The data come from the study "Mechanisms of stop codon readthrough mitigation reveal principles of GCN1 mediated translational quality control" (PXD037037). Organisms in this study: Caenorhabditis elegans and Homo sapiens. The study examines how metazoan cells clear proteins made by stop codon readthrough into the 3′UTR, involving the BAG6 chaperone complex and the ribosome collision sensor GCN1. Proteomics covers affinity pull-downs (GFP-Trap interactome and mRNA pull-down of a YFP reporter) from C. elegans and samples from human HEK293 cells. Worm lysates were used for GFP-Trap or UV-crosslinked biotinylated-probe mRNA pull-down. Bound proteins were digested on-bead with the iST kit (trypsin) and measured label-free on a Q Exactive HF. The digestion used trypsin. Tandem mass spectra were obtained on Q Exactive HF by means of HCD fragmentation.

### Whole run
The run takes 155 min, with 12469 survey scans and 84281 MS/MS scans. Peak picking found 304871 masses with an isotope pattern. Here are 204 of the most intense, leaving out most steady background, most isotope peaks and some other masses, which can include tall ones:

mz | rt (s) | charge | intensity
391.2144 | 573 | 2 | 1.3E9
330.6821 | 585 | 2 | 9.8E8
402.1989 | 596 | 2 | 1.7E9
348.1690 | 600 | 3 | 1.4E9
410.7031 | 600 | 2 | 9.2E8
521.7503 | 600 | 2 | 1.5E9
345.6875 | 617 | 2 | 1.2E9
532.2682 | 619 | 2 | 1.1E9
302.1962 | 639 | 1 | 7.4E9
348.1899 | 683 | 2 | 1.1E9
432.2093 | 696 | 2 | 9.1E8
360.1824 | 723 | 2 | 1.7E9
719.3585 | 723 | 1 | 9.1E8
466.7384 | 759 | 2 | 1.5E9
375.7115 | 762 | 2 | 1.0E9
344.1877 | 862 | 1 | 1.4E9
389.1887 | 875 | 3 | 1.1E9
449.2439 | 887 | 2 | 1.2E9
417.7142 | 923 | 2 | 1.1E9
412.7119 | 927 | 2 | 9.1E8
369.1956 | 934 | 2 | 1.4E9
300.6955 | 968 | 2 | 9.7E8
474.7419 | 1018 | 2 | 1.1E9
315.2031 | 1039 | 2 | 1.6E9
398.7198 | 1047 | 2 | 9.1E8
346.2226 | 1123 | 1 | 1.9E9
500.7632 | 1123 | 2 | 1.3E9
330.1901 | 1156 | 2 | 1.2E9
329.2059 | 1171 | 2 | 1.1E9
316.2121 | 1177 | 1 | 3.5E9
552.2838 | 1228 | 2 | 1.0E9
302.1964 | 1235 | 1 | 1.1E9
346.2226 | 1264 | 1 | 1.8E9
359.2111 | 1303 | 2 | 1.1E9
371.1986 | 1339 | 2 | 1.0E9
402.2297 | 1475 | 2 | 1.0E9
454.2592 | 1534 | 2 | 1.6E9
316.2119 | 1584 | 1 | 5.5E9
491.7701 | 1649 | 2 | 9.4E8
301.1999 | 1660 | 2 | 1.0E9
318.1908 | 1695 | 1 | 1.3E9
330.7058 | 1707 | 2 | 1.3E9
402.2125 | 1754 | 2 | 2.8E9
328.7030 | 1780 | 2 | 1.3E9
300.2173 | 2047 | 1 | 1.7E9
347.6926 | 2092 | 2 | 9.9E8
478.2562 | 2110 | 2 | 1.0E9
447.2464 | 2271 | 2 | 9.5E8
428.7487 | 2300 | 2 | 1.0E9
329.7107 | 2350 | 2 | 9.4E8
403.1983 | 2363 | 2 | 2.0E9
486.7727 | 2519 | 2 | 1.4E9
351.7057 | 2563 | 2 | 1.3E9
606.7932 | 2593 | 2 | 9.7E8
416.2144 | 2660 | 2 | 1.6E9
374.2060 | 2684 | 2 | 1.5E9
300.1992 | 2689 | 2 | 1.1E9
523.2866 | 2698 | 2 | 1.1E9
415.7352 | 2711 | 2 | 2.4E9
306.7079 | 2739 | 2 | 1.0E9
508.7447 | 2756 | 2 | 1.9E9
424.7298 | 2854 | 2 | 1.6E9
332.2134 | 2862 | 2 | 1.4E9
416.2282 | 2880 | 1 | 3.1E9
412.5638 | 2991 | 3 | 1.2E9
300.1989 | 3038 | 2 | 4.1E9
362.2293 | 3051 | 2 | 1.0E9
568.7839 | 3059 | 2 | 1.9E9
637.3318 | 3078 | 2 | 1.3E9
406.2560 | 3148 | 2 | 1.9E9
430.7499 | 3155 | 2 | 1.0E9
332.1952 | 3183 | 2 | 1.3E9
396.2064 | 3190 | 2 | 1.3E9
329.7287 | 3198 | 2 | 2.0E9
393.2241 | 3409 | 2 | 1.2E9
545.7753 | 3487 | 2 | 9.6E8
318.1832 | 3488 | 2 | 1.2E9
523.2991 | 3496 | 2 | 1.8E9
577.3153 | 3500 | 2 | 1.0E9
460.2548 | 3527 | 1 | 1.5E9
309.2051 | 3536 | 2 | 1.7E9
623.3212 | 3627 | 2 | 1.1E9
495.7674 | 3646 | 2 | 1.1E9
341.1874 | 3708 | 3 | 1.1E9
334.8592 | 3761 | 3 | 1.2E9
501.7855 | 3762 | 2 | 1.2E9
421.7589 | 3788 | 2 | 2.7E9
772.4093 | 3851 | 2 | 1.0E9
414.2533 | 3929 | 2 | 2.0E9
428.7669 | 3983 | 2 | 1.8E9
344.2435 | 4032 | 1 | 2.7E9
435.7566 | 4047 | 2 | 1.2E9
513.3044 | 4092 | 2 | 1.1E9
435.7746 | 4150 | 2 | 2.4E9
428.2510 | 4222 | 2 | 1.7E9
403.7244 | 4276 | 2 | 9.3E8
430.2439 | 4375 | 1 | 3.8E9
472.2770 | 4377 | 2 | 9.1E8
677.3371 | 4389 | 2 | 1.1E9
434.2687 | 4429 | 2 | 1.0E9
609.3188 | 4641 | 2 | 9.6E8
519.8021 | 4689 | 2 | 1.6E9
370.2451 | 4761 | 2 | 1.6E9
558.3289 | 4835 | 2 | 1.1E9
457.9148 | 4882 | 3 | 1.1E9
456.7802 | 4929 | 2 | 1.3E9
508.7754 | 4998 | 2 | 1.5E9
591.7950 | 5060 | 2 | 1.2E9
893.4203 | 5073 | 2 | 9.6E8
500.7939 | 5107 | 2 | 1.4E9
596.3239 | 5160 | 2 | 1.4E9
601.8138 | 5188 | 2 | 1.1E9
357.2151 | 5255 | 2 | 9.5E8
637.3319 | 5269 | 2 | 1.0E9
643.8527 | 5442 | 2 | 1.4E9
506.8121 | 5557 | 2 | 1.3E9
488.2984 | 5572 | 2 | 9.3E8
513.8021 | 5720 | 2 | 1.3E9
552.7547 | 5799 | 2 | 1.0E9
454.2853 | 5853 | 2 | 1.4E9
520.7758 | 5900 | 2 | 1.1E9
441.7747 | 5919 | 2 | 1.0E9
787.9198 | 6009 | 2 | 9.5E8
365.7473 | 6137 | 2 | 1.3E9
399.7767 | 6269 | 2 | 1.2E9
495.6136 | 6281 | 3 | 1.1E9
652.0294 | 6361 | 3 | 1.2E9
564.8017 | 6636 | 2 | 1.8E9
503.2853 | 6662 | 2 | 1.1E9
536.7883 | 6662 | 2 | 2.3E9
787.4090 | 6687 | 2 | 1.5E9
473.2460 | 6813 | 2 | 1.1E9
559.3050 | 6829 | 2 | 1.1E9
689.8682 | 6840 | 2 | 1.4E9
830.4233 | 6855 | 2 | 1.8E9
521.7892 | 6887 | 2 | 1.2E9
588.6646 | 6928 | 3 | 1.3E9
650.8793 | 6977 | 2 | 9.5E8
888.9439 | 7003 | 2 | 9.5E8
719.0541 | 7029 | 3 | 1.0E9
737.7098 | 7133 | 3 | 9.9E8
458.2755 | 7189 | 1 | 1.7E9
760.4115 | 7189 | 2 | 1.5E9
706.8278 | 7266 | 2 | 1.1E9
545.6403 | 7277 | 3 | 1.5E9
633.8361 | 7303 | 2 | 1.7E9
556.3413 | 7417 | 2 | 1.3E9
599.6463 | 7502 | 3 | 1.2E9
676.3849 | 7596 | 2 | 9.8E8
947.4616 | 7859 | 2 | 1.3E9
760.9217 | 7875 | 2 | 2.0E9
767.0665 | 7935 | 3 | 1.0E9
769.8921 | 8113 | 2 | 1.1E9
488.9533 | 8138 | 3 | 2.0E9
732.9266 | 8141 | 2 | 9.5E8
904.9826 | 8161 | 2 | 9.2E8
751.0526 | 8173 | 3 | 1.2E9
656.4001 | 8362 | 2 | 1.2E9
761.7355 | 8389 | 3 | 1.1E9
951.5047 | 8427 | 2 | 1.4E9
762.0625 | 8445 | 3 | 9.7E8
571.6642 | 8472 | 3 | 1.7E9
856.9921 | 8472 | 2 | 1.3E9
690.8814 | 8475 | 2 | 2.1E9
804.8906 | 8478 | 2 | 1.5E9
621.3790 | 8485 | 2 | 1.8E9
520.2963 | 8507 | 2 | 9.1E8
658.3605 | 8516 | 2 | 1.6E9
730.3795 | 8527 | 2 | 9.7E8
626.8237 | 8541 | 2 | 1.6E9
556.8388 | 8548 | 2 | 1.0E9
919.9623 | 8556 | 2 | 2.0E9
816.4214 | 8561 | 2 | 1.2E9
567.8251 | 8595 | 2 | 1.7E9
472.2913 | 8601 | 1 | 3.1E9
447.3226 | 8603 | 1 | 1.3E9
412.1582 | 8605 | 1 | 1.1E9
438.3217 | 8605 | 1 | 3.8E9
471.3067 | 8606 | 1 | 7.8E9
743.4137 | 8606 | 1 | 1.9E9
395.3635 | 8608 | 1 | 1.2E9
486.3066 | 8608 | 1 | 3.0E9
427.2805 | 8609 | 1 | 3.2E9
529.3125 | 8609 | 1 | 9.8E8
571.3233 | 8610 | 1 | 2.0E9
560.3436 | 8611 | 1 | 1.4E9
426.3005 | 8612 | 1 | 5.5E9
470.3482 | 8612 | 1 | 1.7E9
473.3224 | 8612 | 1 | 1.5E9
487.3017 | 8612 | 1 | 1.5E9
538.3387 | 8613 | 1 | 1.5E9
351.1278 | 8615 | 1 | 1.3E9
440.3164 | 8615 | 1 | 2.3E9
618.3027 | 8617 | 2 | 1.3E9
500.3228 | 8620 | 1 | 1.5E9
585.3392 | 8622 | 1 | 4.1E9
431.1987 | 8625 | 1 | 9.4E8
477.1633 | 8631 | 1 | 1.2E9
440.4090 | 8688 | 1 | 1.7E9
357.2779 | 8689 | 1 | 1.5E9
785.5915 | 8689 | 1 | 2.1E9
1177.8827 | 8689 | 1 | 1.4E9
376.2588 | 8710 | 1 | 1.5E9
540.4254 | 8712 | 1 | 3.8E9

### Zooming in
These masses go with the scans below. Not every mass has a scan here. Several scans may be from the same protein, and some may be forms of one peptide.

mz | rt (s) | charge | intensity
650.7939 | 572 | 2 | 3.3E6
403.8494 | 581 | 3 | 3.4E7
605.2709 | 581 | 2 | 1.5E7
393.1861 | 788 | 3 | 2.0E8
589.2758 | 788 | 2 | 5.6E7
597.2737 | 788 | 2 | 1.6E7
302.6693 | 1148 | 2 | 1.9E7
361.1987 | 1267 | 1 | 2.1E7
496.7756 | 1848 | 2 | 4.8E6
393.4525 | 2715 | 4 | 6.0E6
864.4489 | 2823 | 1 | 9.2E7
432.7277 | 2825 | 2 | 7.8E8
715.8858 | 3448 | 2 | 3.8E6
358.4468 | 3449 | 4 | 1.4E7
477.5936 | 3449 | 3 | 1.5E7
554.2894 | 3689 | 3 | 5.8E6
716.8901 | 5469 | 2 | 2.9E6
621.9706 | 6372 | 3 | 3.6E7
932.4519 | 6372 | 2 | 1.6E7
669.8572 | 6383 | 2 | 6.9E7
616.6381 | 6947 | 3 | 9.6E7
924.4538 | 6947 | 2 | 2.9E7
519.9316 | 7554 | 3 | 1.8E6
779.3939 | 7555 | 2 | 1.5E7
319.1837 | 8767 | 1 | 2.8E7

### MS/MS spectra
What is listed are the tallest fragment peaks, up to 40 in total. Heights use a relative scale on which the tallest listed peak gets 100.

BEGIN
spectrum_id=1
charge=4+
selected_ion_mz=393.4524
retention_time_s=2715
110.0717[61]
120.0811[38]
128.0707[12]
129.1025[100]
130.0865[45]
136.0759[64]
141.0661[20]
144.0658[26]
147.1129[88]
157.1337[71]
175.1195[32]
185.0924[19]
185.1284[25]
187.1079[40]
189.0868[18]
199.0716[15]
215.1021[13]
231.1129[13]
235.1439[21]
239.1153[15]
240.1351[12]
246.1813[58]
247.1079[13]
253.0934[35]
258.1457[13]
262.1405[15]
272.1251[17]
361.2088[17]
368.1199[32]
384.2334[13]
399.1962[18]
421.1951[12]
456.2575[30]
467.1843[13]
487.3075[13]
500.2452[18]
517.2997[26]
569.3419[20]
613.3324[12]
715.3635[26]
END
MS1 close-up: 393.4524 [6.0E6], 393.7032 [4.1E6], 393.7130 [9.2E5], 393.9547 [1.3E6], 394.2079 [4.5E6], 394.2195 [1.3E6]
Best candidate: HDDVTKYVITHDK, 99%
Source protein: Small ribosomal subunit protein eS6 (rps-6, Q9NEN6)
Ion assignments: y1-H2O (129.1025), y1 (147.1129), imm(Y) (136.0759), imm(H) (110.0717), y1-NH3 (130.0865), b2 (253.0934), b3 (368.1199), y4 (500.2452), y3 (399.1962), y2 (262.1405), b4 (467.1843), y5 (613.3324), b7-H2O++ (421.1951)

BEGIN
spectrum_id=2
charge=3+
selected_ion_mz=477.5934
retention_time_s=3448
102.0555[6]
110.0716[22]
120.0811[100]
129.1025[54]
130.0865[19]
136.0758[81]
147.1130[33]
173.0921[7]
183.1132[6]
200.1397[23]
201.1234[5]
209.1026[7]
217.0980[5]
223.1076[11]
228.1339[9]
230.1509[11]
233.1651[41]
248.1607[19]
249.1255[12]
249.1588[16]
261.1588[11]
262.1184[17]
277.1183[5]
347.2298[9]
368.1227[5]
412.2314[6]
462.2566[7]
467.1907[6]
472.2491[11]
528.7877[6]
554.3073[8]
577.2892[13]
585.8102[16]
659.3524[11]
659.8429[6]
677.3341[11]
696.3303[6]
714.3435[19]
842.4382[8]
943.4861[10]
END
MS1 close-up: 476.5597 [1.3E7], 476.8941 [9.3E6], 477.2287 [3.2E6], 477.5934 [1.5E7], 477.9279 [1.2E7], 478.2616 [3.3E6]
Best candidate: LFNLTKHDDVTK, 99%
Source protein: Small ribosomal subunit protein eS6 (rps-6, Q9NEN6)
Ion assignments: imm(F) (120.0811), y1-H2O (129.1025), a2 (233.1651), y1 (147.1130), int(NL-CO) (200.1397), imm(H) (110.0716), y2 (248.1607), y1-NH3 (130.0865), y6 (714.3435), int(FN) (262.1184), y10++ (585.8102), y5 (577.2892), y2-H2O (230.1509), b2 (261.1588), y8++ (472.2491), y8 (943.4861), int(NL) (228.1339), y3 (347.2298), y7 (842.4382), y4 (462.2566), int(VT-H2O) (183.1132), y6-H2O (696.3303), int(HDDV) (467.1907), y9++ (528.7877), int(VT) (201.1234), int(HDD) (368.1227)

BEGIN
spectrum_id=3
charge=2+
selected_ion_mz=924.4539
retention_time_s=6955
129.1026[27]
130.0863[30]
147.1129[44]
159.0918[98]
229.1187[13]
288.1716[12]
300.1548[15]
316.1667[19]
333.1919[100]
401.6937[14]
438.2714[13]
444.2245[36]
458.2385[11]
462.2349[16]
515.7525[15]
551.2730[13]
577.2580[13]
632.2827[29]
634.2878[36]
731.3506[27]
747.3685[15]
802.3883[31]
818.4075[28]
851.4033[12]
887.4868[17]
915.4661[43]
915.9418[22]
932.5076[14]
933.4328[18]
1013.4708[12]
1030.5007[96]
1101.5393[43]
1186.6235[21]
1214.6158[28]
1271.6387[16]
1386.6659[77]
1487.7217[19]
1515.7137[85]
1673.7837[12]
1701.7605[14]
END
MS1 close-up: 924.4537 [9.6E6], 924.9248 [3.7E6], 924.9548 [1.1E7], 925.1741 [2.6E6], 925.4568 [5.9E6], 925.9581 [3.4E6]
Best candidate: RMSQEVAIDALGDEWK, 99%
Source protein: Small ribosomal subunit protein eS6 (rps-6, Q9NEN6)
Ion assignments: y2 (333.1919), imm(W) (159.0918), b9 (1030.5007), b14 (1515.7137), b13 (1386.6659), y1 (147.1129), b8 (915.4661), b10 (1101.5393), y5 (634.2878), y3-H2O (444.2245), b7 (802.3883), y1-NH3 (130.0863), b5 (632.2827), y7 (818.4075), b11 (1214.6158), y1-H2O (129.1026), b6 (731.3506), precursor-NH3++ (915.9418), a11 (1186.6235), a14 (1487.7217), y2-NH3 (316.1667), y8 (933.4328), y3 (462.2349), b12 (1271.6387), y6 (747.3685), b9++ (515.7525), int(EVA) (300.1548), y4 (577.2580), int(EV) (229.1187), b10++ (551.2730), y15-H2O (1673.7837), b9-NH3 (1013.4708), b15++ (851.4033), b8++ (458.2385)

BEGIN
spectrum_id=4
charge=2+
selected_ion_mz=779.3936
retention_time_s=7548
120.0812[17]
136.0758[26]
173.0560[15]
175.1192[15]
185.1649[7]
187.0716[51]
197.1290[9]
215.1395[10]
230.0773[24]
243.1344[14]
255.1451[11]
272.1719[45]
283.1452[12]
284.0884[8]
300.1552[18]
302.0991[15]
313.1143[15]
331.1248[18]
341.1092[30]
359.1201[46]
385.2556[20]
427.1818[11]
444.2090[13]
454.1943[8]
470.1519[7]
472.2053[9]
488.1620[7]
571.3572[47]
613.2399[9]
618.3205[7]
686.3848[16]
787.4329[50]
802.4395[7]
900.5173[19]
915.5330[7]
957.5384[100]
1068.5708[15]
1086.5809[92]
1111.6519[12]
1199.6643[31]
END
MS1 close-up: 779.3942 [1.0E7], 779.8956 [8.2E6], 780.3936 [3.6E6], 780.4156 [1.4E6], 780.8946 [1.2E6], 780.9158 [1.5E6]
Best candidate: GDGEIEGLTDSVLPR, 99%
Source protein: Small ribosomal subunit protein eS6 (rps-6, Q9NEN6)
Ion assignments: y9 (957.5384), y10 (1086.5809), int(GE) (187.0716), y7 (787.4329), y5 (571.3572), b4 (359.1201), y2 (272.1719), y11 (1199.6643), b4-H2O (341.1092), b3 (230.0773), y3 (385.2556), y8 (900.5173), int(GEI) (300.1552), a4 (331.1248), y6 (686.3848), y10-H2O (1068.5708), y1 (175.1192), int(DGE) (302.0991), b2 (173.0560), int(EI) (243.1344), a5 (444.2090), y2-NH3 (255.1451), int(LT) (215.1395), int(LT-H2O) (197.1290), b5 (472.2053), int(DGE-H2O) (284.0884), b5-H2O (454.1943)
Likely interfering peptide: STEEPVLALGADISR, 2+, precursor 779.41. Ions: y6 (618.3205), y8 (802.4395), y9 (915.5330), y11 (1111.6519)

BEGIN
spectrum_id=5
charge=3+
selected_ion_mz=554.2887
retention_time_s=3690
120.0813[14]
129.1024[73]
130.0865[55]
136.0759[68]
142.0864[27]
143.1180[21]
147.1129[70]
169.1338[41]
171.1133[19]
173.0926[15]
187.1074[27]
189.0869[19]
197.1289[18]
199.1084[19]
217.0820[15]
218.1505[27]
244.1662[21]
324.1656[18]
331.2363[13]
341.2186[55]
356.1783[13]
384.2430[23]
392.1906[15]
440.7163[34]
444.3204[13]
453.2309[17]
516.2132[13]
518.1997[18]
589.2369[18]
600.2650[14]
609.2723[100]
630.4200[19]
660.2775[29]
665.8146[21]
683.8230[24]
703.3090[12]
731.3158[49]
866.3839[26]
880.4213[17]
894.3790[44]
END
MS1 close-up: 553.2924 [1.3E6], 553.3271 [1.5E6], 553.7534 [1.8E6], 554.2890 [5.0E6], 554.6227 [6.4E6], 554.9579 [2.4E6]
Best candidate: MRDDAAAYHK(+58.01)LLAK, 75%
Source protein: Small ribosomal subunit protein eS6 (rps-6, Q9NEN6), if the peptide is right
Ion assignments: b10++ (609.2723), y1-H2O (129.1024), y1 (147.1129), imm(Y) (136.0759), y1-NH3 (130.0865), b7 (731.3158), b8 (894.3790), b6 (660.2775), y2 (218.1505), a8 (866.3839), y6++ (384.2430), b11++ (665.8146), y5 (630.4200), b4 (518.1997), int(HK(+58.01)) (324.1656), b5 (589.2369), b10-H2O++ (600.2650), y4 (444.3204), y3 (331.2363)

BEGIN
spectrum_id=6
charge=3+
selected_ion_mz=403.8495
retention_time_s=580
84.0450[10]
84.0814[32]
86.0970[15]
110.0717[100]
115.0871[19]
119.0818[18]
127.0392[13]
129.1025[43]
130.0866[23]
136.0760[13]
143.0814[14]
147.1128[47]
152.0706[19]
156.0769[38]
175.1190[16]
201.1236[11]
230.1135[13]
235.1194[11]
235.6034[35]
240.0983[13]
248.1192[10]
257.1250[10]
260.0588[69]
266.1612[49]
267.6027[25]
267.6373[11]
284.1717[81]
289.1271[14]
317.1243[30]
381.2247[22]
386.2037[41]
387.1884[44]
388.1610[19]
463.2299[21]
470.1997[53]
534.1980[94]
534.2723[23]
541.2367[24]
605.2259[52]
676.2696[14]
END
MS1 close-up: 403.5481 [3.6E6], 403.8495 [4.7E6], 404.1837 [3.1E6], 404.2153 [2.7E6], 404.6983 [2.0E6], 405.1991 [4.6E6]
Best candidate: not identified

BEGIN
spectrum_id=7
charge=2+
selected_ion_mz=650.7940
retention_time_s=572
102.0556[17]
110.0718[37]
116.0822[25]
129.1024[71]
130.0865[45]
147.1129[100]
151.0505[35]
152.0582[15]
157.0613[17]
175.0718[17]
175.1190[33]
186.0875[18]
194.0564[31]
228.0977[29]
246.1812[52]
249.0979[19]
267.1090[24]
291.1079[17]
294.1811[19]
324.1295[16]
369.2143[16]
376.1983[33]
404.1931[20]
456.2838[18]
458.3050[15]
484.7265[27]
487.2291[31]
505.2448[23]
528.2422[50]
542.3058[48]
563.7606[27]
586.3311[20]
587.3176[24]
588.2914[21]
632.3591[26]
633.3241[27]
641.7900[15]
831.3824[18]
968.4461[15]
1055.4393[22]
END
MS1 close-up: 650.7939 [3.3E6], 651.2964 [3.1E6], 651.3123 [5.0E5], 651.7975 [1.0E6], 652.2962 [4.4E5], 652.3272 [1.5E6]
Best candidate: SSASHH(+15.99)SESEVK, 65%
Source protein: Small ribosomal subunit protein eS6 (rps-6, Q9NEN6), if the peptide is right
Ion assignments: y1 (147.1129), y1-H2O (129.1024), y2 (246.1812), y9++ (528.2422), y1-NH3 (130.0865), imm(H) (110.0718), b3-H2O (228.0977), y8++ (484.7265), y10++ (563.7606), y7 (831.3824), b2 (175.0718), b2-H2O (157.0613), imm(E) (102.0556), precursor-H2O++ (641.7900), y8 (968.4461)

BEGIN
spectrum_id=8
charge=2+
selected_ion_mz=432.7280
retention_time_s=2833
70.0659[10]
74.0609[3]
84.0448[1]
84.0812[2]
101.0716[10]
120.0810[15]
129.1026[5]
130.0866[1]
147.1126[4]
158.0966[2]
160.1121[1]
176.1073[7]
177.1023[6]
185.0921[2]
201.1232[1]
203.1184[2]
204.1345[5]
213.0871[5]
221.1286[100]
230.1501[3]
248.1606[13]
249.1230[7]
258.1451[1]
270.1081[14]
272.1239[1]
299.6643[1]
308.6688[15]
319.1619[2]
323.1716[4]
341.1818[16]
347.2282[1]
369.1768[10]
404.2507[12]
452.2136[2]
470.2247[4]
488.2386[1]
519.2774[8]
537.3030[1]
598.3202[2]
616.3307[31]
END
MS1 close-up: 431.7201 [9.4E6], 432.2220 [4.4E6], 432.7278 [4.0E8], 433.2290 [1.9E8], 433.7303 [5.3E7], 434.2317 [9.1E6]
Best candidate: TFPDGVTK, 99%
Source protein: Small ribosomal subunit protein eS6 (rps-6, Q9NEN6)
Ion assignments: a2 (221.1286), y6 (616.3307), y6++ (308.6688), imm(F) (120.0810), int(PDG) (270.1081), y2 (248.1606), y4 (404.2507), int(PDGV) (369.1768), imm(P) (70.0659), y5 (519.2774), b2 (249.1230), int(PD) (213.0871), y1-H2O (129.1026), int(PDGVT) (470.2247), y1 (147.1126), y2-H2O (230.1501), a1 (74.0609), y6-H2O (598.3202), int(PD-CO) (185.0921), imm(K-NH3) (84.0812), int(GVT) (258.1451), int(VT) (201.1232), y6-H2O++ (299.6643), y1-NH3 (130.0866), int(DGV) (272.1239), y3 (347.2282)

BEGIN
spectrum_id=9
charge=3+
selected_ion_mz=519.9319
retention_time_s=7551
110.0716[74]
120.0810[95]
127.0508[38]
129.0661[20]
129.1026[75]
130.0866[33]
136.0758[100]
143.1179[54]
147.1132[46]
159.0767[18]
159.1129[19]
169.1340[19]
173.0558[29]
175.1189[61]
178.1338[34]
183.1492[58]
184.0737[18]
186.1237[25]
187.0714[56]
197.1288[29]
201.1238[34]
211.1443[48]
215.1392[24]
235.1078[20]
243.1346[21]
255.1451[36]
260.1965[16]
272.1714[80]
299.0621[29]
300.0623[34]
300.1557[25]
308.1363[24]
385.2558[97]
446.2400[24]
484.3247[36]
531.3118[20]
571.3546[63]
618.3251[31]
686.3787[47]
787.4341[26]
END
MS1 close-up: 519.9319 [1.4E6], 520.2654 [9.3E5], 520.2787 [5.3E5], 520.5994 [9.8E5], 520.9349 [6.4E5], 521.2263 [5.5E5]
Same neutral mass as scan 4, in a different charge state and at about the same time. Shared peaks include scan 4's b2, y1, y2, y3, y5, y6 and y7.
Best candidate: GDGEIEGLTDSVLPR, 99%
Source protein: Small ribosomal subunit protein eS6 (rps-6, Q9NEN6)
Ion assignments: y3 (385.2558), y2 (272.1714), y5 (571.3546), y1 (175.1189), y6 (686.3787), y2-NH3 (255.1451), y4 (484.3247), b2 (173.0558), y7 (787.4341), int(GEI) (300.1557)

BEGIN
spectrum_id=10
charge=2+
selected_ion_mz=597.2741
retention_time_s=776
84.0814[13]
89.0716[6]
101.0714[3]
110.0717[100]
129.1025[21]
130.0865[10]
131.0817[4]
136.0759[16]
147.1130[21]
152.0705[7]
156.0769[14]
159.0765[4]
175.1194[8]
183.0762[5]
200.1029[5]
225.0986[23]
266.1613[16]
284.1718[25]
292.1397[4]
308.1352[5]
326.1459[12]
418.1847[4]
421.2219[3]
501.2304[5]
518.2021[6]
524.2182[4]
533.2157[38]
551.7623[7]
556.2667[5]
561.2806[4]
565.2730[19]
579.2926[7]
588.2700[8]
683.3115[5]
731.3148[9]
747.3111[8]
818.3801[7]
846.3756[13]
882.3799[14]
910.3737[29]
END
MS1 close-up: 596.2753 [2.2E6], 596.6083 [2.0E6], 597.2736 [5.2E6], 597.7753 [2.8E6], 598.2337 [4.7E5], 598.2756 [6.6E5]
Best candidate: unknown

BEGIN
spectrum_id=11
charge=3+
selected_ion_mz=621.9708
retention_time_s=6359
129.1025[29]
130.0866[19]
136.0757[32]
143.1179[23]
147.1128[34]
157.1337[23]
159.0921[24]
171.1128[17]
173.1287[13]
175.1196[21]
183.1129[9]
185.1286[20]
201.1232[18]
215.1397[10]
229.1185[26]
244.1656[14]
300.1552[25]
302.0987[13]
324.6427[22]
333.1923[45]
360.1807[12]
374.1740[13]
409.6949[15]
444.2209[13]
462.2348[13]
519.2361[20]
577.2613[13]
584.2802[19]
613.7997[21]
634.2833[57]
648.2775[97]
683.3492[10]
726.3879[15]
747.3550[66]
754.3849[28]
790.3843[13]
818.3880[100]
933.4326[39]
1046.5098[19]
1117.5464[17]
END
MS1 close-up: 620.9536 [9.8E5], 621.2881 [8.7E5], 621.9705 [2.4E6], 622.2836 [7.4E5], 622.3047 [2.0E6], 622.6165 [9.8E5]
Against scan 3, this peptide measures about 16.00 Da heavier. The peaks in common include scan 3's y1, y2, y3, y4, y5 and y8. Shifted by that mass: that scan's b5 to 648.2775, b7 to 818.3880.
Best candidate: RM(+15.99)SQEVAIDALGDEWK, 99%
Source protein: Small ribosomal subunit protein eS6 (rps-6, Q9NEN6)
Ion assignments: b7 (818.3880), b5 (648.2775), y5 (634.2833), y2 (333.1923), y8 (933.4326), y1 (147.1128), y1-H2O (129.1025), b7-CH4SO (754.3849), int(EV) (229.1185), int(EVA) (300.1552), imm(W) (159.0921), int(AI-CO) (157.1337), int(VA-CO) (143.1179), b5++ (324.6427), int(AI) (185.1286), b4 (519.2361), y1-NH3 (130.0866), b5-CH4SO (584.2802), int(EV-CO) (201.1232), int(VA) (171.1128), b7++ (409.6949), int(GDE) (302.0987), a7 (790.3843), y3-H2O (444.2209), y4 (577.2613), b6++ (374.1740), y3 (462.2348), b6-CH4SO (683.3492)

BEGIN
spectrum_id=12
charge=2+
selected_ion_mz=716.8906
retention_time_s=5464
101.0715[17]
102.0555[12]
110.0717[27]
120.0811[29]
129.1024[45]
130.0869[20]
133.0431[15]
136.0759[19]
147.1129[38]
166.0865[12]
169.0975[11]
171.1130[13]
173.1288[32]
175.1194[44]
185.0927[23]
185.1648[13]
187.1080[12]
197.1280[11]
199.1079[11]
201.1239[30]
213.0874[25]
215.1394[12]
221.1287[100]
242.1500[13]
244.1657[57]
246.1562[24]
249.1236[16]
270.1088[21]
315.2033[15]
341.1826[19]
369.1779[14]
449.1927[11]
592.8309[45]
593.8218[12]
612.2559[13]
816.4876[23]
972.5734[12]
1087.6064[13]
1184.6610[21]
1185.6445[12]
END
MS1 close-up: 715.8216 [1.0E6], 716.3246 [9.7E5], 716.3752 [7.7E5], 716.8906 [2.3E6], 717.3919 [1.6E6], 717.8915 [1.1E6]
Relative to scan 8, the neutral mass is about 568.33 Da heavier. The peaks in common include scan 8's b2 and y1. Moved by the same mass, divided by the ion's charge: that scan's y2 to 816.4876 (y7 here), y4 to 972.5734 (y9 here), y5 to 1087.6064 (y10 here), y6 to 1184.6610 (y11 here), y6++ to 592.8309 (y11++ here).
Best candidate: TFPDGVTK(+58.01)TIAPK, 70%
Source protein: Small ribosomal subunit protein eS6 (rps-6, Q9NEN6), if the peptide is right
Ion assignments: a2 (221.1287), y2 (244.1657), y11++ (592.8309), y1-H2O (129.1024), y1 (147.1129), int(VT-CO) (173.1288), int(VT) (201.1239), imm(F) (120.0811), int(PD) (213.0874), y7 (816.4876), int(PD-CO) (185.0927), int(PDG) (270.1088), y11 (1184.6610), y1-NH3 (130.0869), b2 (249.1236), y3 (315.2033), int(PDGV) (369.1779), y10 (1087.6064), int(TI) (215.1394), y9 (972.5734), int(TI-H2O) (197.1280), int(AP) (169.0975)

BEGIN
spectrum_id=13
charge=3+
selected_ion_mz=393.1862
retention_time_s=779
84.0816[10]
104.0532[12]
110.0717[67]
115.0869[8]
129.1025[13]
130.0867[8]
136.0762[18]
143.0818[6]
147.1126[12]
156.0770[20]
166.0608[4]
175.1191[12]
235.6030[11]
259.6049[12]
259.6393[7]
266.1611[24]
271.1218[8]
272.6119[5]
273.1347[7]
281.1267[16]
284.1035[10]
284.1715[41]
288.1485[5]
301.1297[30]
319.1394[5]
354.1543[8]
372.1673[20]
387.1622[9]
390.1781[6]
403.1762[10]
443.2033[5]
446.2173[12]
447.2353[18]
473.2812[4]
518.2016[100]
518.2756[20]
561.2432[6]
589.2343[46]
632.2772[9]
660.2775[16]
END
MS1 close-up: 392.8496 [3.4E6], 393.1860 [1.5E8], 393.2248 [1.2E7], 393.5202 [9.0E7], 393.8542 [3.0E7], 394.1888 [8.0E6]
Best candidate: MRDDAAAYHK, 99%
Source protein: Small ribosomal subunit protein eS6 (rps-6, Q9NEN6)
Ion assignments: b4 (518.2016), imm(H) (110.0717), b5 (589.2343), y2 (284.1715), int(YH) (301.1297), y2-H2O (266.1611), int(AYH) (372.1673), y4 (518.2756), y3 (447.2353), imm(Y) (136.0762), b6 (660.2775), y1-H2O (129.1025), b4++ (259.6049), imm(M) (104.0532), y1 (147.1126), imm(K-NH3) (84.0816), b3 (403.1762), a6 (632.2772), int(RDD) (387.1622), b2-NH3 (271.1218), y1-NH3 (130.0867), int(AA-CO) (115.0869), y4++ (259.6393), int(YH-CO) (273.1347), int(AA) (143.0818), a5 (561.2432), b2 (288.1485), int(AAYH) (443.2033)

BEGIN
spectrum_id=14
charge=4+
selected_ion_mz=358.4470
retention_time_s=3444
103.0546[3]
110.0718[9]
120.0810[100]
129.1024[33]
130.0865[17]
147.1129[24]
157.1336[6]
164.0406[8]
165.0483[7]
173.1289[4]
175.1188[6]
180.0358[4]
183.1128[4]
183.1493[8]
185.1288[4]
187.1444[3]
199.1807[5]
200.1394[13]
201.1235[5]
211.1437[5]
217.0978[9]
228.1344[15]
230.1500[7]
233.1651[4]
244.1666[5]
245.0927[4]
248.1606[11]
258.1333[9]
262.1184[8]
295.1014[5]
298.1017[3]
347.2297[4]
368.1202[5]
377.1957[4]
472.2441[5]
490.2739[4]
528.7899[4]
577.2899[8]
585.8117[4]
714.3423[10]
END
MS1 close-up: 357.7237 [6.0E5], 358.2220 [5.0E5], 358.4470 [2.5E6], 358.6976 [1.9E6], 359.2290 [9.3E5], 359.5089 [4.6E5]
Same neutral mass as scan 2, at another charge and at about the same time. Shared peaks include scan 2's y1, y2, y3, y5, y6, y8++, y9++ and y10++.
Best candidate: LFNLTKHDDVTK, 99%
Source protein: Small ribosomal subunit protein eS6 (rps-6, Q9NEN6)
Ion assignments: imm(F) (120.0810), y1-H2O (129.1024), y1 (147.1129), y1-NH3 (130.0865), int(NL) (228.1344), int(NL-CO) (200.1394), y2 (248.1606), y6 (714.3423), imm(H) (110.0718), y5 (577.2899), int(FN) (262.1184), y2-H2O (230.1500), y8++ (472.2441), int(VT) (201.1235), int(HDD) (368.1202), a2 (233.1651), y9++ (528.7899), y3 (347.2297), int(VT-CO) (173.1289), y10++ (585.8117), int(VT-H2O) (183.1128)

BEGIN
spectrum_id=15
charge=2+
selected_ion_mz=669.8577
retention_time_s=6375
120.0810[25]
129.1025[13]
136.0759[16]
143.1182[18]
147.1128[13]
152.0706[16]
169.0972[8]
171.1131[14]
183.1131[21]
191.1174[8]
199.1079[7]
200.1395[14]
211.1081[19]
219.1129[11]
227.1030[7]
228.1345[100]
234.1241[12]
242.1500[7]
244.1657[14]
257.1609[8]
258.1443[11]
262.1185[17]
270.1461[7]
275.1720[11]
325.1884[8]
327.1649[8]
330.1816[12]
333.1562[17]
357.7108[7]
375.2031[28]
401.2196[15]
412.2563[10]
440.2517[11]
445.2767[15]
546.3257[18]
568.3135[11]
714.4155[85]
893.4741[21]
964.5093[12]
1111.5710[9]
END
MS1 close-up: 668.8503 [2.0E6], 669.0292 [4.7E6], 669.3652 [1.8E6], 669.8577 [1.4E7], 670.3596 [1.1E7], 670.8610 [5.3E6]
Best candidate: not identified

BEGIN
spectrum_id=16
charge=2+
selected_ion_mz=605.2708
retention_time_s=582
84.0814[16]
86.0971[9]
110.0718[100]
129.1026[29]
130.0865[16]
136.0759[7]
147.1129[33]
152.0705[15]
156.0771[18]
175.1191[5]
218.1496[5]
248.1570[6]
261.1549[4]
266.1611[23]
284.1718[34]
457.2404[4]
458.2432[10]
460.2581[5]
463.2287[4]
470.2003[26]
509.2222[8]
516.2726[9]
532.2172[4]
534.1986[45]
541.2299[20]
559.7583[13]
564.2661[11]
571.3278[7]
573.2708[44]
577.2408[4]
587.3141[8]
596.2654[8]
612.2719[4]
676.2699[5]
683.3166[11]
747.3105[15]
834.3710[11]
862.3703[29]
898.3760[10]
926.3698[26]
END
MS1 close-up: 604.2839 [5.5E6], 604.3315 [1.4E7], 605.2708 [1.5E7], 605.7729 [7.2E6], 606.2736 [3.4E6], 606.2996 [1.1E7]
Best candidate: none found

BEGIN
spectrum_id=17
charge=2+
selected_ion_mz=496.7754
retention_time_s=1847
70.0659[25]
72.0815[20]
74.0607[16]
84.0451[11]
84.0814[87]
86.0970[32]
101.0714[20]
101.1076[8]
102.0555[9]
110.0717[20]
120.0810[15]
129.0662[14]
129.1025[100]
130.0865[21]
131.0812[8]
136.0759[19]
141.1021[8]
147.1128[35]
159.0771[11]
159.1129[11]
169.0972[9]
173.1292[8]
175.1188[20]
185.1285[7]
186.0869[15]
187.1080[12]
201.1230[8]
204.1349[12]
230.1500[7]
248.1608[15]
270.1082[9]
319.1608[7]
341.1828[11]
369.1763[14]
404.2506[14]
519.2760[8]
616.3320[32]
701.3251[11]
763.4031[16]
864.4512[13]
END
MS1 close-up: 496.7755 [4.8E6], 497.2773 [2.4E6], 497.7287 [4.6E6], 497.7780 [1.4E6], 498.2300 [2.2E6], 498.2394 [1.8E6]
Compared with scan 8, the neutral mass is about 128.09 Da heavier. Shared peaks include that scan's y1, y2, y4, y5 and y6.
Best candidate: KTFPDGVTK, 99%
Source protein: Small ribosomal subunit protein eS6 (rps-6, Q9NEN6)
Ion assignments: y1-H2O (129.1025), imm(K-NH3) (84.0814), y1 (147.1128), y6 (616.3320), imm(P) (70.0659), y1-NH3 (130.0865), imm(V) (72.0815), imm(T) (74.0607), y7 (763.4031), y2 (248.1608), imm(F) (120.0810), int(PDGV) (369.1763), y4 (404.2506), y8 (864.4512), int(PDG) (270.1082), y5 (519.2760), a1 (101.1076), b2 (230.1500)

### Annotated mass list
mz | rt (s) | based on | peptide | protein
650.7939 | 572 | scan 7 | SSASHH(+15.99)SESEVK (uncertain) | rps-6, if the peptide is right
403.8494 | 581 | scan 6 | unknown | -
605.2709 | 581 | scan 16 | unknown | -
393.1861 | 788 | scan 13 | MRDDAAAYHK | rps-6
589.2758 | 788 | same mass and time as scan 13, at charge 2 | MRDDAAAYHK | rps-6
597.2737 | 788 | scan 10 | unknown | -
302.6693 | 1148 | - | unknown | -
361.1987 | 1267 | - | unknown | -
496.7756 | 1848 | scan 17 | KTFPDGVTK | rps-6
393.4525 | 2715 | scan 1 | HDDVTKYVITHDK | rps-6
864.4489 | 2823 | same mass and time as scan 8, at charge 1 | TFPDGVTK | rps-6
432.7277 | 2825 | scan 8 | TFPDGVTK | rps-6
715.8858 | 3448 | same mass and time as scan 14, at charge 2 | LFNLTKHDDVTK | rps-6
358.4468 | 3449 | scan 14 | LFNLTKHDDVTK | rps-6
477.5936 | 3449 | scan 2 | LFNLTKHDDVTK | rps-6
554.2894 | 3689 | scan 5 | MRDDAAAYHK(+58.01)LLAK (uncertain) | rps-6, if the peptide is right
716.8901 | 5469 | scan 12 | TFPDGVTK(+58.01)TIAPK (uncertain) | rps-6, if the peptide is right
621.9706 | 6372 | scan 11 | RM(+15.99)SQEVAIDALGDEWK | rps-6
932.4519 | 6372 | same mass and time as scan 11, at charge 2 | RM(+15.99)SQEVAIDALGDEWK | rps-6
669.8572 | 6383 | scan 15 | unknown | -
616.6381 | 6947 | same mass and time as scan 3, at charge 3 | RMSQEVAIDALGDEWK | rps-6
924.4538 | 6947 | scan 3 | RMSQEVAIDALGDEWK | rps-6
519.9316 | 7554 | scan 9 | GDGEIEGLTDSVLPR | rps-6
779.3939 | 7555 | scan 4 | GDGEIEGLTDSVLPR | rps-6
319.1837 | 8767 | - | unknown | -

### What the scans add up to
- Scans 1, 2, 3, 4, 8, 9, 11, 13, 14 and 17: 7 peptides of Small ribosomal subunit protein eS6 (rps-6, Q9NEN6). These scans cover residues 31-46, 117-131, 144-170 and 202-211 of its 246 residues. Scans 5, 7 and 12 may belong here too.